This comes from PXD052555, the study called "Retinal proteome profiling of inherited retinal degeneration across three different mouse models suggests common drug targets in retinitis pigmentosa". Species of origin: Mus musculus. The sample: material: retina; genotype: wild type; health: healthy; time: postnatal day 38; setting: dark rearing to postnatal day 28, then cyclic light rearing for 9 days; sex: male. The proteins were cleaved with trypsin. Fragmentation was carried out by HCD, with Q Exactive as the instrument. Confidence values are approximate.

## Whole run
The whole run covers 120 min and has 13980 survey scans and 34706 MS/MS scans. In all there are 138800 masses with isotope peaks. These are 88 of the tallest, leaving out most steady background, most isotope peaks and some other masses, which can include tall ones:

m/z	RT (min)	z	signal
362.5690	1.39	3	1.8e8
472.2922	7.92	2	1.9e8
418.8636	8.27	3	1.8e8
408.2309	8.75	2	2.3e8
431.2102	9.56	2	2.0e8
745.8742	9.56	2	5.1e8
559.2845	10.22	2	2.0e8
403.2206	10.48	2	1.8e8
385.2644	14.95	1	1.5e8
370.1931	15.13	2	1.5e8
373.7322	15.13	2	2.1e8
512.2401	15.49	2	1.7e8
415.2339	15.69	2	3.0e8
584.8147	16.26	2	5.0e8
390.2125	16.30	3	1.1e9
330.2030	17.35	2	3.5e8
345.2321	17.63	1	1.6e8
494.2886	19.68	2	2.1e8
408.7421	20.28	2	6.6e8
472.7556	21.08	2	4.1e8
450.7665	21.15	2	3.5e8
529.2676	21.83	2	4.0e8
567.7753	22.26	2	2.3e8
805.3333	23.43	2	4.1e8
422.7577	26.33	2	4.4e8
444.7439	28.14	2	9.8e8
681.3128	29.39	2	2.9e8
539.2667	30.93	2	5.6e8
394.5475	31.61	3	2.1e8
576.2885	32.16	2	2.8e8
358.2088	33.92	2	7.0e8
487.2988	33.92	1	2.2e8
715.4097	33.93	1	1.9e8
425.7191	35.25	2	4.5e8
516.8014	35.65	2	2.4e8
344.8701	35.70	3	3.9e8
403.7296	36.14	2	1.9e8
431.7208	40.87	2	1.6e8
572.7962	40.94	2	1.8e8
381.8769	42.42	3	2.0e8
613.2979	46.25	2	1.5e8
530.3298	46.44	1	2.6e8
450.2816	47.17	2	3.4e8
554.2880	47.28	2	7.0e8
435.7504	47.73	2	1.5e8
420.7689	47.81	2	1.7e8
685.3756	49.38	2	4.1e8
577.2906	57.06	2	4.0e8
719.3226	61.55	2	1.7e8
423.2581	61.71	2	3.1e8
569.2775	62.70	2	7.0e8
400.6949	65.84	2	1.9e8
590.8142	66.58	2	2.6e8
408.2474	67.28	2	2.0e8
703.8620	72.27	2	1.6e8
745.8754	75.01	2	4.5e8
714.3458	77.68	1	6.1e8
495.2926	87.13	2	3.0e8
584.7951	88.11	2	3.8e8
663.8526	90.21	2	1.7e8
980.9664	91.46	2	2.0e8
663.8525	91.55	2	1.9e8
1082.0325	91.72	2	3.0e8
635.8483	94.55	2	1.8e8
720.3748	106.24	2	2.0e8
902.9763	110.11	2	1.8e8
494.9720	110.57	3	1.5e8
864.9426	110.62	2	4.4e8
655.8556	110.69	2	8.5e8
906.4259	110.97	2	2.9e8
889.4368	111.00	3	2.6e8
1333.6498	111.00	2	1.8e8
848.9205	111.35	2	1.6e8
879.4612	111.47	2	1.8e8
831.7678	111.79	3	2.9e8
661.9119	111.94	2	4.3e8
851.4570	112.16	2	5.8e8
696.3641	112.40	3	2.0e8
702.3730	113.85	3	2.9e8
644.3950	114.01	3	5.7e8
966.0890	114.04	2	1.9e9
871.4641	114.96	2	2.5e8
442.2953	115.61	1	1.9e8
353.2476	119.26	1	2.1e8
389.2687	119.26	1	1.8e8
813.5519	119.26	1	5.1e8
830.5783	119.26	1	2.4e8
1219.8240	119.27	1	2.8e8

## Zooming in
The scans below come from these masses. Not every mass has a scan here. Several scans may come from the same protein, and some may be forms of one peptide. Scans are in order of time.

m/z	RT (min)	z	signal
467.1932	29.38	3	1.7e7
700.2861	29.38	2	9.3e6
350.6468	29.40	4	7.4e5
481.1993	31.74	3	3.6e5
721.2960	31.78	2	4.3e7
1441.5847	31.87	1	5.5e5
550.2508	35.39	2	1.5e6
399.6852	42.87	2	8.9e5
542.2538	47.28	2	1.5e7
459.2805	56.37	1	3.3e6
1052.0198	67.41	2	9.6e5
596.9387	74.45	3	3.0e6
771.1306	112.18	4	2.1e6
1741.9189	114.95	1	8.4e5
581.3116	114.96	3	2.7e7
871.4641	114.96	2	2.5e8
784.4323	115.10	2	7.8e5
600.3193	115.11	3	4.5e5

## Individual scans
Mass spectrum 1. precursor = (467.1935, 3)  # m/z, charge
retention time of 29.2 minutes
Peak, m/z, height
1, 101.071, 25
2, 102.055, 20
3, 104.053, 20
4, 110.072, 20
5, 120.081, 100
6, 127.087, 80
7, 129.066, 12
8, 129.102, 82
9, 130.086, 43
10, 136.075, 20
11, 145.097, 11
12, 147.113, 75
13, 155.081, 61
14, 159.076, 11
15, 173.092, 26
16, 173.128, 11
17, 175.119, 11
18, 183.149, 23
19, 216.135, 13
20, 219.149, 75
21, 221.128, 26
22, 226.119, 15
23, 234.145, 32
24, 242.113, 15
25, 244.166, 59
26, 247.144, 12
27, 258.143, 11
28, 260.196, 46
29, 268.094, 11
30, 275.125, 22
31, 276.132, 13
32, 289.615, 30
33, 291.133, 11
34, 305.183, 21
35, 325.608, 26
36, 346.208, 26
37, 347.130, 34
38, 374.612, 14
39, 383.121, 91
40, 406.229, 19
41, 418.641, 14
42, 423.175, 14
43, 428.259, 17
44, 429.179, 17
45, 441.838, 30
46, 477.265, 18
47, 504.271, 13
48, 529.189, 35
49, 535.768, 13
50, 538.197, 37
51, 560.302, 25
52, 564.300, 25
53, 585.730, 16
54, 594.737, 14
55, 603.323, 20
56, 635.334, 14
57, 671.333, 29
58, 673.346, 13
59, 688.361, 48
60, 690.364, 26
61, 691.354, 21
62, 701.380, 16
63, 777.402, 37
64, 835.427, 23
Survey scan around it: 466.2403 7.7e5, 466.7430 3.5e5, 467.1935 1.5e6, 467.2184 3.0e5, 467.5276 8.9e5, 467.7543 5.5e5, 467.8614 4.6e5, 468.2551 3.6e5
Annotated peaks:
m/z 147.11: y1 +K
m/z 234.15: y2 +S
m/z 305.18: y3 +A
m/z 406.23: y4 +T
m/z 477.27: y5 +A
m/z 564.30: y6 +S
m/z 635.33: y7 +A
m/z 538.20: y11^2
m/z 594.74: y12^2 +L
m/z 429.18: y13^3 +P
m/z 129.10: y1-18
m/z 130.09: y1-17
m/z 216.14: y2-18
m/z 529.19: y11-18^2
m/z 585.73: y12-18^2
Putative peptide: NPLGDDDASATASK with a calcium ion in place of two protons (+37.947 Da); the site is not settled
Confidence: 90%
Source protein: Rhodopsin (Rho, P15409)

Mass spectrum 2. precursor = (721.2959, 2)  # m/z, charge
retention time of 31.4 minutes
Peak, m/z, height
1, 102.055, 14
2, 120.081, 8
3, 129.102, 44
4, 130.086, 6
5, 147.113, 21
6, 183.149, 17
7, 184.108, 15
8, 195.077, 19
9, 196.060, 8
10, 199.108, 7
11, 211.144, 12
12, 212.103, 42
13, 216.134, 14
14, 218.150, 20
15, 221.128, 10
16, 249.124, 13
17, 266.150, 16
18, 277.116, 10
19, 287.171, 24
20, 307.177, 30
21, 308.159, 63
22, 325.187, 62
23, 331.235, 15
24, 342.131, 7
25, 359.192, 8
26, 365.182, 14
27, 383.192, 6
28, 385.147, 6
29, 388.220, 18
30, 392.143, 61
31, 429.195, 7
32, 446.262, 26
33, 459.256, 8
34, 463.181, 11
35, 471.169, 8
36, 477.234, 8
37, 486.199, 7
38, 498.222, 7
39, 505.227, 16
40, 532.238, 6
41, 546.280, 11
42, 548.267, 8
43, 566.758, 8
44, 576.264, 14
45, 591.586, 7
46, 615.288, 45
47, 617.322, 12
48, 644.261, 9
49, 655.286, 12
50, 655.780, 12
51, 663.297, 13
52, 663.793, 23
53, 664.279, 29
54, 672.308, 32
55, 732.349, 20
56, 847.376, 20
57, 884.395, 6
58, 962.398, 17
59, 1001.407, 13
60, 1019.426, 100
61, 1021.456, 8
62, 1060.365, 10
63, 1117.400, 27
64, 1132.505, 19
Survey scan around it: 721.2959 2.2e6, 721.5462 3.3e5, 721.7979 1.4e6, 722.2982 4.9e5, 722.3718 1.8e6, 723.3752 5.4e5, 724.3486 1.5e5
Annotated peaks:
m/z 147.11: y1 +K
m/z 385.15: y3 +AS[Phospho]
m/z 486.20: y4 +T
m/z 644.26: y6 +SA
m/z 1117.40: y11
m/z 664.28: y13^2 +PL
m/z 212.10: b2 +NP
m/z 325.19: b3 +L
m/z 129.10: y1-18
m/z 130.09: y1-17
m/z 216.13: y2-98
m/z 287.17: y3-98
m/z 388.22: y4-98
m/z 459.26: y5-98
m/z 546.28: y6-98
m/z 617.32: y7-98
m/z 732.35: y8-98
m/z 847.38: y9-98
m/z 962.40: y10-98
m/z 1019.43: y11-98
m/z 1132.51: y12-98
m/z 566.76: y12-98^2
m/z 615.29: y13-98^2
m/z 195.08: b2-17
m/z 307.18: b3-18
m/z 308.16: b3-17
m/z 365.18: b4-17
m/z 184.11: a2
m/z 672.31: prec-98^2
m/z 183.15: internal PL-28
m/z 211.14: internal PL
m/z 383.19: internal PLGD
m/z 498.22: internal PLGDD
Putative peptide: NPLGDDDASATAS[Phospho]K
Confidence: 95%
Source protein: Rhodopsin (Rho, P15409)

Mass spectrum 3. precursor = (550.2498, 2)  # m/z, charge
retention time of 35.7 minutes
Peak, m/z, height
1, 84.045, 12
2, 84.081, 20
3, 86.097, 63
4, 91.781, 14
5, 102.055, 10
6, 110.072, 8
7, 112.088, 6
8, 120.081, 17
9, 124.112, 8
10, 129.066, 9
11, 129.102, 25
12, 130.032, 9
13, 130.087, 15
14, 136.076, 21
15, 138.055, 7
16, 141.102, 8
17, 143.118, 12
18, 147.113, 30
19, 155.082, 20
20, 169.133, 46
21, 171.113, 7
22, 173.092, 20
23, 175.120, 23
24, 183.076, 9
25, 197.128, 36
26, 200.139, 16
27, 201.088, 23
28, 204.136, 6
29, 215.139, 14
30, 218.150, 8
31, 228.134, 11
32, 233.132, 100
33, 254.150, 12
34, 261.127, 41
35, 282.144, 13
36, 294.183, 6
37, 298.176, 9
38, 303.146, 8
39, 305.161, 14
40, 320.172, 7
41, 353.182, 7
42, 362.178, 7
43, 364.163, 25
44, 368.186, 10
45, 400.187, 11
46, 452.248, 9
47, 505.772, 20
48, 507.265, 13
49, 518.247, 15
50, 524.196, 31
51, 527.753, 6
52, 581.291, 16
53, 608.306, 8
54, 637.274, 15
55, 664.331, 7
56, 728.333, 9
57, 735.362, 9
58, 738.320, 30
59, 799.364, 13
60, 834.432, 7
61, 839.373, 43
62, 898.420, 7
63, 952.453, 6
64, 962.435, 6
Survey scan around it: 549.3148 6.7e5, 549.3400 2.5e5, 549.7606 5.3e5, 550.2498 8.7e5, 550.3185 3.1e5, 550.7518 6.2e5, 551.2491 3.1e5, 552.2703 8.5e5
Annotated peaks:
m/z 147.11: y1 +K
m/z 204.14: y2 +G
m/z 364.16: y3 +C[Carbamidomethyl]
m/z 524.20: y4 +C[Carbamidomethyl]
m/z 637.27: y5 +L
m/z 738.32: y6 +T
m/z 839.37: y7 +T
m/z 952.45: y8 +L
m/z 261.13: b2 +M[Oxidation]L
m/z 362.18: b3 +T
m/z 129.10: y1-18
m/z 130.09: y1-17
m/z 197.13: b2-64
m/z 298.18: b3-64
m/z 233.13: a2
m/z 518.25: prec-64^2
m/z 84.08: immonium K-17
m/z 86.10: immonium L/I
Putative peptide: M[Oxidation]LTTLC[Carbamidomethyl]C[Carbamidomethyl]GK
Confidence: 99%
Source protein: Rhodopsin (Rho, P15409)

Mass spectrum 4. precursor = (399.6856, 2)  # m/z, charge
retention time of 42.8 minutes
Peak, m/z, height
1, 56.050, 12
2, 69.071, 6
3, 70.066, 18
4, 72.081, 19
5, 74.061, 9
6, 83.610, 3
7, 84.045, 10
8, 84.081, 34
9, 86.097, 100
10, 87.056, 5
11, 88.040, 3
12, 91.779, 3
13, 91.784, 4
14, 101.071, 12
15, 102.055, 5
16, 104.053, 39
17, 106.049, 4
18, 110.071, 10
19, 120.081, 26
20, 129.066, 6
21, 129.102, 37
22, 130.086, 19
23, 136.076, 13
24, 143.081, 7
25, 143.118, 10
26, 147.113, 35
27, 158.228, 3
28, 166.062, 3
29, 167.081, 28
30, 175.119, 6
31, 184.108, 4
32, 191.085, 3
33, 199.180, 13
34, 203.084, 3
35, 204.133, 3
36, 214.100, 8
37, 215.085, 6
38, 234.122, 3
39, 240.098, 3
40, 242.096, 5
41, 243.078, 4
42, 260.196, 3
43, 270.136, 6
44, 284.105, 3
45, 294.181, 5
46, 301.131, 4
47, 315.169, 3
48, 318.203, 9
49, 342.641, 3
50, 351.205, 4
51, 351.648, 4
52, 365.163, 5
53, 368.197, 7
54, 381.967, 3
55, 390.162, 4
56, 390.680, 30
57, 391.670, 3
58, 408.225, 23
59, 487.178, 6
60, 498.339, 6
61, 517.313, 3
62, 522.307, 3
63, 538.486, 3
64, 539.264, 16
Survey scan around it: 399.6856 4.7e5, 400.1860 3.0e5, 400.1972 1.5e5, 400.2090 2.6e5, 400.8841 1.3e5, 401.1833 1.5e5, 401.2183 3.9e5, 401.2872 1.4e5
Annotated peaks:
m/z 147.11: y1 +K
m/z 294.18: y2 +F
m/z 351.21: y3 +G
m/z 408.23: y4 +G
m/z 539.26: y5 +M
m/z 270.14: y5^2
m/z 129.10: y1-18
m/z 130.09: y1-17
m/z 242.10: b2-18
m/z 243.08: b2-17
m/z 487.18: b5-18
m/z 101.07: a1
m/z 390.68: prec-18^2
m/z 84.05: immonium Q-17
m/z 84.08: immonium K-17
m/z 104.05: immonium M
m/z 120.08: immonium F
Putative peptide: QMMGGFK
Confidence: 99%
Source protein: Protein kinase C and casein kinase substrate in neurons protein 2 (Pacsin2, Q9WVE8)

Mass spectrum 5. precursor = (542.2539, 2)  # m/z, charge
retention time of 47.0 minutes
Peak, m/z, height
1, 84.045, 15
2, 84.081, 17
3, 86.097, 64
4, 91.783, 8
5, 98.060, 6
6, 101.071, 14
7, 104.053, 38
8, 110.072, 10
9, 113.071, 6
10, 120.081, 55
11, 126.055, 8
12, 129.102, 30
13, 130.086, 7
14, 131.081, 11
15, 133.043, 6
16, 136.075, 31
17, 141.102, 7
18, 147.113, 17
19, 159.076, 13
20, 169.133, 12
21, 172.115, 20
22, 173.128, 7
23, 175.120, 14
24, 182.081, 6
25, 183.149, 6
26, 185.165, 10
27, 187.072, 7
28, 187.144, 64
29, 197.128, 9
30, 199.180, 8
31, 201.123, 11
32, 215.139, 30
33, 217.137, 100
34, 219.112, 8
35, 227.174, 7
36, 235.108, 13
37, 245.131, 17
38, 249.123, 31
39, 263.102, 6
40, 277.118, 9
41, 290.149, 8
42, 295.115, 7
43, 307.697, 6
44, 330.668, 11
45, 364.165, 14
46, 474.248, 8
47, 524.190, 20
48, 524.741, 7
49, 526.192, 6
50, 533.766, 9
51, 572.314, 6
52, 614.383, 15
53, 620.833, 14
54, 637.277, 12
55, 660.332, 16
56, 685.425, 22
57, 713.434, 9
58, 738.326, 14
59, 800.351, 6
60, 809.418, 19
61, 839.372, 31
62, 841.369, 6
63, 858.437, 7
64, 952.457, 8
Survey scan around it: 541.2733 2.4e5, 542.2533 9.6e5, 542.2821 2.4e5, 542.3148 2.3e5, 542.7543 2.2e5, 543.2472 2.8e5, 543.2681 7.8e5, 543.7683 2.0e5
Against scan 3, this peptide measures about 15.99 Da lighter. Shared peaks include that scan's y1, y3, y4, y5, y6, y7 and y8. Shifted by that mass: that scan's b2 to 245.13.
Annotated peaks:
m/z 147.11: y1 +K
m/z 364.17: y3 +C[Carbamidomethyl]G
m/z 524.19: y4 +C[Carbamidomethyl]
m/z 637.28: y5 +L
m/z 738.33: y6 +T
m/z 839.37: y7 +T
m/z 952.46: y8 +L
m/z 245.13: b2 +ML
m/z 129.10: y1-18
m/z 130.09: y1-17
m/z 217.14: a2
m/z 84.08: immonium K-17
m/z 86.10: immonium L/I
m/z 104.05: immonium M
m/z 133.04: immonium C(cam)
Putative peptide: MLTTLC[Carbamidomethyl]C[Carbamidomethyl]GK
Confidence: 99%
Source protein: Rhodopsin (Rho, P15409)

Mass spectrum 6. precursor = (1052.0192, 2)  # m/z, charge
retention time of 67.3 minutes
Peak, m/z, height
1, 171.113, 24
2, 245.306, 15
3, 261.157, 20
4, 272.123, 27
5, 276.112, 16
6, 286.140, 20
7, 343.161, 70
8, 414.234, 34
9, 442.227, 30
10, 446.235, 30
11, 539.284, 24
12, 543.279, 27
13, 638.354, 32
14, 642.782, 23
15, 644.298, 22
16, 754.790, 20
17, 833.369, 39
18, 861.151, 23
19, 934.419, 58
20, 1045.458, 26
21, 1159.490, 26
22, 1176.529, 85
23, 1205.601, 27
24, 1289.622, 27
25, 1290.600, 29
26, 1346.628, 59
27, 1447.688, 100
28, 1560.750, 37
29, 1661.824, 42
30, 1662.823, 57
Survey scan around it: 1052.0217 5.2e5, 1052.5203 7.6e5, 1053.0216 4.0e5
Annotated peaks:
m/z 261.16: y2 +NK
m/z 446.24: y4 +GQ
m/z 833.37: y8
m/z 934.42: y9 +T
m/z 1176.53: y11 +NQ
m/z 1289.62: y12 +I
m/z 1346.63: y13 +G
m/z 1447.69: y14 +T
m/z 1560.75: y15 +L
m/z 1661.82: y16 +T
m/z 171.11: b2 +AV
m/z 286.14: b3 +D
m/z 343.16: b4 +G
m/z 442.23: b5 +V
m/z 543.28: b6 +T
m/z 644.30: y6-17
m/z 1045.46: y10-17
m/z 1159.49: y11-17
m/z 638.35: b7-18
m/z 414.23: a5
m/z 272.12: internal VDG
m/z 1662.82: y16 M+1
Putative peptide: AVDGVTLTGINQTGDQSGQNK
Confidence: 99%
Source protein: Protein kinase C and casein kinase substrate in neurons protein 2 (Pacsin2, Q9WVE8)

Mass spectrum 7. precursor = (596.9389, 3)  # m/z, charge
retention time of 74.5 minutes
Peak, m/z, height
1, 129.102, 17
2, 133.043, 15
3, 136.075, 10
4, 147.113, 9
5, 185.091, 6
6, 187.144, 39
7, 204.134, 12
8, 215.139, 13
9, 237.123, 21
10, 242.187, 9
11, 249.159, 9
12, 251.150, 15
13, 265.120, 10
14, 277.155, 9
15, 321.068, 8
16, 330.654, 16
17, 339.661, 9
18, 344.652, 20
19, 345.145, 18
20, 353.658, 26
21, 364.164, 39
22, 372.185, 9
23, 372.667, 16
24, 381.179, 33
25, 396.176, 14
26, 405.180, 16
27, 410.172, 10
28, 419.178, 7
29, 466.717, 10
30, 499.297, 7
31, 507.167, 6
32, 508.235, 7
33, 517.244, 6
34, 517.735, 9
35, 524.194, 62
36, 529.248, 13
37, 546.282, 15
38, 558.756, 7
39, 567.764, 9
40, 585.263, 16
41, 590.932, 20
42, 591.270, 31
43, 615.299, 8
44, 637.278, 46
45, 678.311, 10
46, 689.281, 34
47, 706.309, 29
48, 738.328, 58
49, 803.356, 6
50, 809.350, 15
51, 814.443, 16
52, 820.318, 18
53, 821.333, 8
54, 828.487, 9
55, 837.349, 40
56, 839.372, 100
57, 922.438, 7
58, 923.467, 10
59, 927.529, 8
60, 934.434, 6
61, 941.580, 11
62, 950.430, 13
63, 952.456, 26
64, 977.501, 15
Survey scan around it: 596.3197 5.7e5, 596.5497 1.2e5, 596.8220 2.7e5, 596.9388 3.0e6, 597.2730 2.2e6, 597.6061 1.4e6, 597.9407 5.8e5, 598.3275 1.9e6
Compared with scan 5, this peptide measures about 705.30 Da heavier. Shared peaks include scan 5's y1, y3, y4, y5, y6, y7 and y8. Moved by the same mass: scan 5's b2 to 950.43 (b7 here).
Annotated peaks:
m/z 147.11: y1 +K
m/z 204.13: y2 +G
m/z 364.16: y3 +C[Carbamidomethyl]
m/z 524.19: y4 +C[Carbamidomethyl]
m/z 637.28: y5 +L
m/z 738.33: y6 +T
m/z 839.37: y7 +T
m/z 952.46: y8 +L
m/z 546.28: b4
m/z 706.31: b5 +C[Carbamidomethyl]
m/z 353.66: b5^2
m/z 837.35: b6 +M
m/z 419.18: b6^2
m/z 950.43: b7 +L
m/z 129.10: y1-18
m/z 507.17: y4-17
m/z 529.25: b4-17
m/z 689.28: b5-17
m/z 344.65: b5-18^2
m/z 345.15: b5-17^2
m/z 820.32: b6-17
m/z 410.17: b6-18^2
m/z 466.72: b7-18^2
m/z 517.24: b8-18^2
m/z 517.74: b8-17^2
m/z 567.76: b9-18^2
m/z 678.31: a5
m/z 809.35: a6
m/z 922.44: a7
m/z 590.93: prec-18^3
m/z 187.14: internal LT-28
m/z 215.14: internal LT
m/z 321.07: internal C[Carbamidomethyl]C[Carbamidomethyl]
m/z 133.04: immonium C(cam)
m/z 591.27: prec-18^3 M+1
Putative peptide: QFRNC[Carbamidomethyl]MLTTLC[Carbamidomethyl]C[Carbamidomethyl]GK
Confidence: 99%
Source protein: Rhodopsin (Rho, P15409)

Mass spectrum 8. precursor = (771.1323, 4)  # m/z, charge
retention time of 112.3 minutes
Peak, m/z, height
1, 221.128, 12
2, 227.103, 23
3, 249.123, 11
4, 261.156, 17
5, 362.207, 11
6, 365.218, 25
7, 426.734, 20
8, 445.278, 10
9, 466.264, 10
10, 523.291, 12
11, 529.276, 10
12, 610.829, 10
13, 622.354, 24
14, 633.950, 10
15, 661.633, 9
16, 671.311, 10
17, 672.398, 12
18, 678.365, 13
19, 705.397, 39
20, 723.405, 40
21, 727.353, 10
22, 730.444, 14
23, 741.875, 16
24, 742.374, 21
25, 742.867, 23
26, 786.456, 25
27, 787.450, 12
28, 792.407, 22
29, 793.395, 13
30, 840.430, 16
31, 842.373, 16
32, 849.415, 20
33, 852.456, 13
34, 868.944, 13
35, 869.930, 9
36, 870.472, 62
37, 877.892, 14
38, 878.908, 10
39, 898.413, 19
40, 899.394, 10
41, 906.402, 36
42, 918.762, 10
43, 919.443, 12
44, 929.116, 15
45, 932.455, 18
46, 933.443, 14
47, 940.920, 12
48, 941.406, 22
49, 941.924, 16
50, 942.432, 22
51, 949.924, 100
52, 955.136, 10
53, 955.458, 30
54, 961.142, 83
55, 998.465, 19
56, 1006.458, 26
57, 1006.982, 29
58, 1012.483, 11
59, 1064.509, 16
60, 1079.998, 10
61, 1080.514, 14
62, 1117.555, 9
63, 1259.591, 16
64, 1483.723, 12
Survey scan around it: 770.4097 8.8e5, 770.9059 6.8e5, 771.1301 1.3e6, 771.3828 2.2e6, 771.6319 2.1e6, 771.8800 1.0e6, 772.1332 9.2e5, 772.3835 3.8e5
Annotated peaks:
m/z 261.16: y2 +NK
m/z 445.28: y4 +AI
m/z 672.40: y6 +LN
m/z 786.46: y7 +N
m/z 877.89: y16^2
m/z 906.40: y17^2 +G
m/z 949.92: y18^2 +S
m/z 1006.46: y19^2 +L
m/z 1080.00: y20^2 +F
m/z 466.26: b5
m/z 723.41: b8 +VTG
m/z 940.92: y18-18^2
m/z 941.41: y18-17^2
m/z 705.40: b8-18
m/z 362.21: internal TFL
m/z 365.22: internal VPPA
Putative peptide: TVPPAVTGVTFLSGGQSEEEASINLNAINK with a calcium ion in place of two protons (+37.947 Da) (unlocalised)
Confidence: 40%
Source protein: Fructose-bisphosphate aldolase A (Aldoa, P05064), if the peptide is right

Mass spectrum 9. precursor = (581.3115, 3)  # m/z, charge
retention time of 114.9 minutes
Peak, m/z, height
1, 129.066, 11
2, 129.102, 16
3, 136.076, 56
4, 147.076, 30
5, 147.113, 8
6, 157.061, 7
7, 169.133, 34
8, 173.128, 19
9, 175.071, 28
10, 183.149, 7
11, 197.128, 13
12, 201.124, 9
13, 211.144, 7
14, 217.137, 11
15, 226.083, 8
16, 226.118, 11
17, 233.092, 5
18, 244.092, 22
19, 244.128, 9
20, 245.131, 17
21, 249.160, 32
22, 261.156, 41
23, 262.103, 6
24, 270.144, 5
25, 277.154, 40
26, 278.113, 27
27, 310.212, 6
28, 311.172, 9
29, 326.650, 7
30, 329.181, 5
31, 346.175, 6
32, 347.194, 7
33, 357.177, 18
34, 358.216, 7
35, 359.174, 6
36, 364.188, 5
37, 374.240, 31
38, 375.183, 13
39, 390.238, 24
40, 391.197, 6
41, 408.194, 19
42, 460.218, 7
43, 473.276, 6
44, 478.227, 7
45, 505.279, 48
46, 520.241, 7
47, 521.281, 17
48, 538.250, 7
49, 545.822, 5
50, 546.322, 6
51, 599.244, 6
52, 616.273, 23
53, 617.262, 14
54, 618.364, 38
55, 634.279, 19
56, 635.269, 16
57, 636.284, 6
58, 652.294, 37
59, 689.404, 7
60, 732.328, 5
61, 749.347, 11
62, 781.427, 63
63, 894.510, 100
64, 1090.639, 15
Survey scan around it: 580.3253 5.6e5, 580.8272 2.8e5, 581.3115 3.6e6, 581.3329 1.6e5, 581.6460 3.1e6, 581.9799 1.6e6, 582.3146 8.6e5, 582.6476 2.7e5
Annotated peaks:
m/z 147.11: y1 +K
m/z 261.16: y2 +N
m/z 374.24: y3 +L
m/z 505.28: y4 +M
m/z 618.36: y5 +I
m/z 781.43: y6 +Y
m/z 894.51: y7 +I
m/z 1090.64: y9 +PV
m/z 545.82: y9^2
m/z 175.07: b2 +SS
m/z 262.10: b3 +S
m/z 375.18: b4 +I
m/z 538.25: b5 +Y
m/z 652.29: b6 +N
m/z 749.35: b7 +P
m/z 129.10: y1-18
m/z 244.13: y2-17
m/z 157.06: b2-18
m/z 244.09: b3-18
m/z 357.18: b4-18
m/z 520.24: b5-18
m/z 634.28: b6-18
m/z 635.27: b6-17
m/z 147.08: a2
m/z 347.19: a4
m/z 169.13: internal PV-28
m/z 173.13: internal SI-28
m/z 197.13: internal PV
m/z 201.12: internal SI
m/z 217.14: internal IM-28
m/z 245.13: internal IM
m/z 249.16: internal IY-28
m/z 277.15: internal IY
m/z 278.11: internal YN
m/z 310.21: internal PVI
m/z 311.17: internal NPV
m/z 346.18: internal SIY-18
m/z 358.22: internal IML
m/z 359.17: internal MLN
m/z 364.19: internal SIY
m/z 390.24: internal IYI
m/z 391.20: internal IYN
m/z 408.19: internal YIM
m/z 473.28: internal PVIY
m/z 478.23: internal SIYN
m/z 521.28: internal IYIM
m/z 136.08: immonium Y
m/z 546.32: y9^2 M+1
Putative peptide: SSSIYNPVIYIMLNK
Confidence: 99%
Source protein: Rhodopsin (Rho, P15409)

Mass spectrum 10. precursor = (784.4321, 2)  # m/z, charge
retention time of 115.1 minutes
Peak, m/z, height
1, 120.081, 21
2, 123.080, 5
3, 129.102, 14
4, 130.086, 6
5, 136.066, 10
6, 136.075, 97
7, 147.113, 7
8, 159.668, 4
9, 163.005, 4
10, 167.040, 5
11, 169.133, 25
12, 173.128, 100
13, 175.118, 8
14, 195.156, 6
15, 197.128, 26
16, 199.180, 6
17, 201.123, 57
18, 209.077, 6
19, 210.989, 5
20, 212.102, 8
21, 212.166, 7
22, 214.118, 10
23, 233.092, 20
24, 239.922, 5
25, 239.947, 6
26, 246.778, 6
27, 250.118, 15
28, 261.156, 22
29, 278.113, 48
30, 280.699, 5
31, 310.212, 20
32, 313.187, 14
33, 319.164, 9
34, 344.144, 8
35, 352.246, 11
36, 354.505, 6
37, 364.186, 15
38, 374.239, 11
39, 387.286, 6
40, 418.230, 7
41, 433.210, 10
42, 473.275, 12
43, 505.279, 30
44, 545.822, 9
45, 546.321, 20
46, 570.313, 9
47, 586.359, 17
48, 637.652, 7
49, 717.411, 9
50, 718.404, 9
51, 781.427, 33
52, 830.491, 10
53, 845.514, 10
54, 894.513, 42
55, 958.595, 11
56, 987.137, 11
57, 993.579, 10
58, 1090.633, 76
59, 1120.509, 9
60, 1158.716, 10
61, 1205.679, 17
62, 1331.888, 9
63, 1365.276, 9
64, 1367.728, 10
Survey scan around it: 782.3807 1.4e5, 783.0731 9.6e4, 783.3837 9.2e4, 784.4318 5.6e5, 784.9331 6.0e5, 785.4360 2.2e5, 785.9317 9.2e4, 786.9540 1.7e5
Relative to scan 9, the neutral mass is about 174.06 Da lighter. The peaks in common include scan 9's y1, y2, y3, y4, y6, y7, y9 and y9^2. Moved by the same mass: that scan's b4 to 201.12 (b2 here), b5 to 364.19 (b3 here).
Annotated peaks:
m/z 147.11: y1 +K
m/z 261.16: y2 +N
m/z 374.24: y3 +L
m/z 505.28: y4 +M
m/z 781.43: y6 +YI
m/z 894.51: y7 +I
m/z 993.58: y8 +V
m/z 1090.63: y9 +P
m/z 545.82: y9^2
m/z 1367.73: y11 +YN
m/z 201.12: b2 +SI
m/z 364.19: b3 +Y
m/z 129.10: y1-18
m/z 130.09: y1-17
m/z 173.13: a2
m/z 169.13: internal PV-28
m/z 197.13: internal PV
m/z 212.10: internal NP
m/z 250.12: internal YN-28
m/z 278.11: internal YN
m/z 310.21: internal PVI
m/z 473.28: internal PVIY
m/z 586.36: internal PVIYI
m/z 136.08: immonium Y
Putative peptide: SIYNPVIYIMLNK
Confidence: 99%
Source protein: Rhodopsin (Rho, P15409)

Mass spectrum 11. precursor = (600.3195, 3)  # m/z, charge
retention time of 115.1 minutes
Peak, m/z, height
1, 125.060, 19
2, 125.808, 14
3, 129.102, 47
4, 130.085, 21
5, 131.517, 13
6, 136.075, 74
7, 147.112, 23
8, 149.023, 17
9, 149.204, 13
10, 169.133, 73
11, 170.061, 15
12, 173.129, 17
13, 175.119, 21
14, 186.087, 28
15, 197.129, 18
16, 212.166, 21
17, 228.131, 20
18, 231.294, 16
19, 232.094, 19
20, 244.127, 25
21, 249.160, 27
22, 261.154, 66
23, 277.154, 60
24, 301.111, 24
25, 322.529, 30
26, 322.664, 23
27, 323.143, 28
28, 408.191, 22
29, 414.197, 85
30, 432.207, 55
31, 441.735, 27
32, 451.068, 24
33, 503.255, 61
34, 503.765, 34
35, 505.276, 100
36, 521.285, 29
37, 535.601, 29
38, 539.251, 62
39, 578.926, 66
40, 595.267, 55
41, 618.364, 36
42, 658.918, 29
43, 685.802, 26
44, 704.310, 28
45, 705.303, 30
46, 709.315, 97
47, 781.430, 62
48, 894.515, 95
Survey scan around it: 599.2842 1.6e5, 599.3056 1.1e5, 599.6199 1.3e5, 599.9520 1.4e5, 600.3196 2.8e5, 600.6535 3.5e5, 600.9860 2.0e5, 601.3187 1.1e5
Against scan 9, this peptide measures about 57.02 Da heavier. Shared peaks include that scan's y1, y2, y4, y5, y6 and y7. Moved by the same mass: scan 9's b2 to 232.09, b4 to 432.21, b5 to 595.27, b6 to 709.32.
Annotated peaks:
m/z 147.11: y1 +K
m/z 261.15: y2 +N
m/z 505.28: y4 +ML
m/z 618.36: y5 +I
m/z 781.43: y6 +Y
m/z 894.52: y7 +I
m/z 232.09: b2 +[Carbamidomethyl]-SS
m/z 432.21: b4 +SI
m/z 595.27: b5 +Y
m/z 709.32: b6 +N
m/z 129.10: y1-18
m/z 130.09: y1-17
m/z 244.13: y2-17
m/z 301.11: b3-18
m/z 414.20: b4-18
m/z 169.13: internal PV-28
m/z 197.13: internal PV
m/z 249.16: internal IY-28
m/z 277.15: internal IY
m/z 408.19: internal YIM
m/z 136.08: immonium Y
Putative peptide: [Carbamidomethyl]-SSSIYNPVIYIMLNK
Confidence: 75%
Source protein: Rhodopsin (Rho, P15409), if the peptide is right

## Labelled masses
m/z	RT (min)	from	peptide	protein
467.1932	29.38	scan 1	NPLGDDDASATASK plus a calcium ion in place of two protons (+37.947 Da), site not determined	Rho
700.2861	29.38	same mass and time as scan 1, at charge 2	NPLGDDDASATASK with a calcium ion in place of two protons (+37.947 Da) (unlocalised)	Rho
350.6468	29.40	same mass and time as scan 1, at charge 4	NPLGDDDASATASK and a calcium ion in place of two protons (+37.947 Da), position not fixed by the fragments	Rho
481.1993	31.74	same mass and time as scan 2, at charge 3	NPLGDDDASATAS[Phospho]K	Rho
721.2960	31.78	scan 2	NPLGDDDASATAS[Phospho]K	Rho
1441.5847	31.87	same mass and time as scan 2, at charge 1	NPLGDDDASATAS[Phospho]K	Rho
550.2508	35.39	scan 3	M[Oxidation]LTTLC[Carbamidomethyl]C[Carbamidomethyl]GK	Rho
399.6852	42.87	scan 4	QMMGGFK	Pacsin2
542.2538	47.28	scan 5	MLTTLC[Carbamidomethyl]C[Carbamidomethyl]GK	Rho
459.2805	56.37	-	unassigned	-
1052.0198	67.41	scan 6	AVDGVTLTGINQTGDQSGQNK	Pacsin2
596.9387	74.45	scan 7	QFRNC[Carbamidomethyl]MLTTLC[Carbamidomethyl]C[Carbamidomethyl]GK	Rho
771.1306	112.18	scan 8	TVPPAVTGVTFLSGGQSEEEASINLNAINK + a calcium ion in place of two protons (+37.947 Da) (site open) (only a guess)	Aldoa, if the peptide is right
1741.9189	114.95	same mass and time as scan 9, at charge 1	SSSIYNPVIYIMLNK	Rho
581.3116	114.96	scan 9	SSSIYNPVIYIMLNK	Rho
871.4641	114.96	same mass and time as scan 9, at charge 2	SSSIYNPVIYIMLNK	Rho
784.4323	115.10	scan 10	SIYNPVIYIMLNK	Rho
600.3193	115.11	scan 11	[Carbamidomethyl]-SSSIYNPVIYIMLNK (uncertain)	Rho, if the peptide is right

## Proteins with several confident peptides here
- Scans 1, 2, 3, 5, 7, 9 and 10: 5 peptides of Rhodopsin (Rho, P15409). These scans cover residues 297-339 of its 348 residues. Scan 11 may belong here too.
- Scans 4 and 6: 2 peptides of Protein kinase C and casein kinase substrate in neurons protein 2 (Pacsin2, Q9WVE8). These scans cover residues 123-129 and 320-340 of its 486 residues.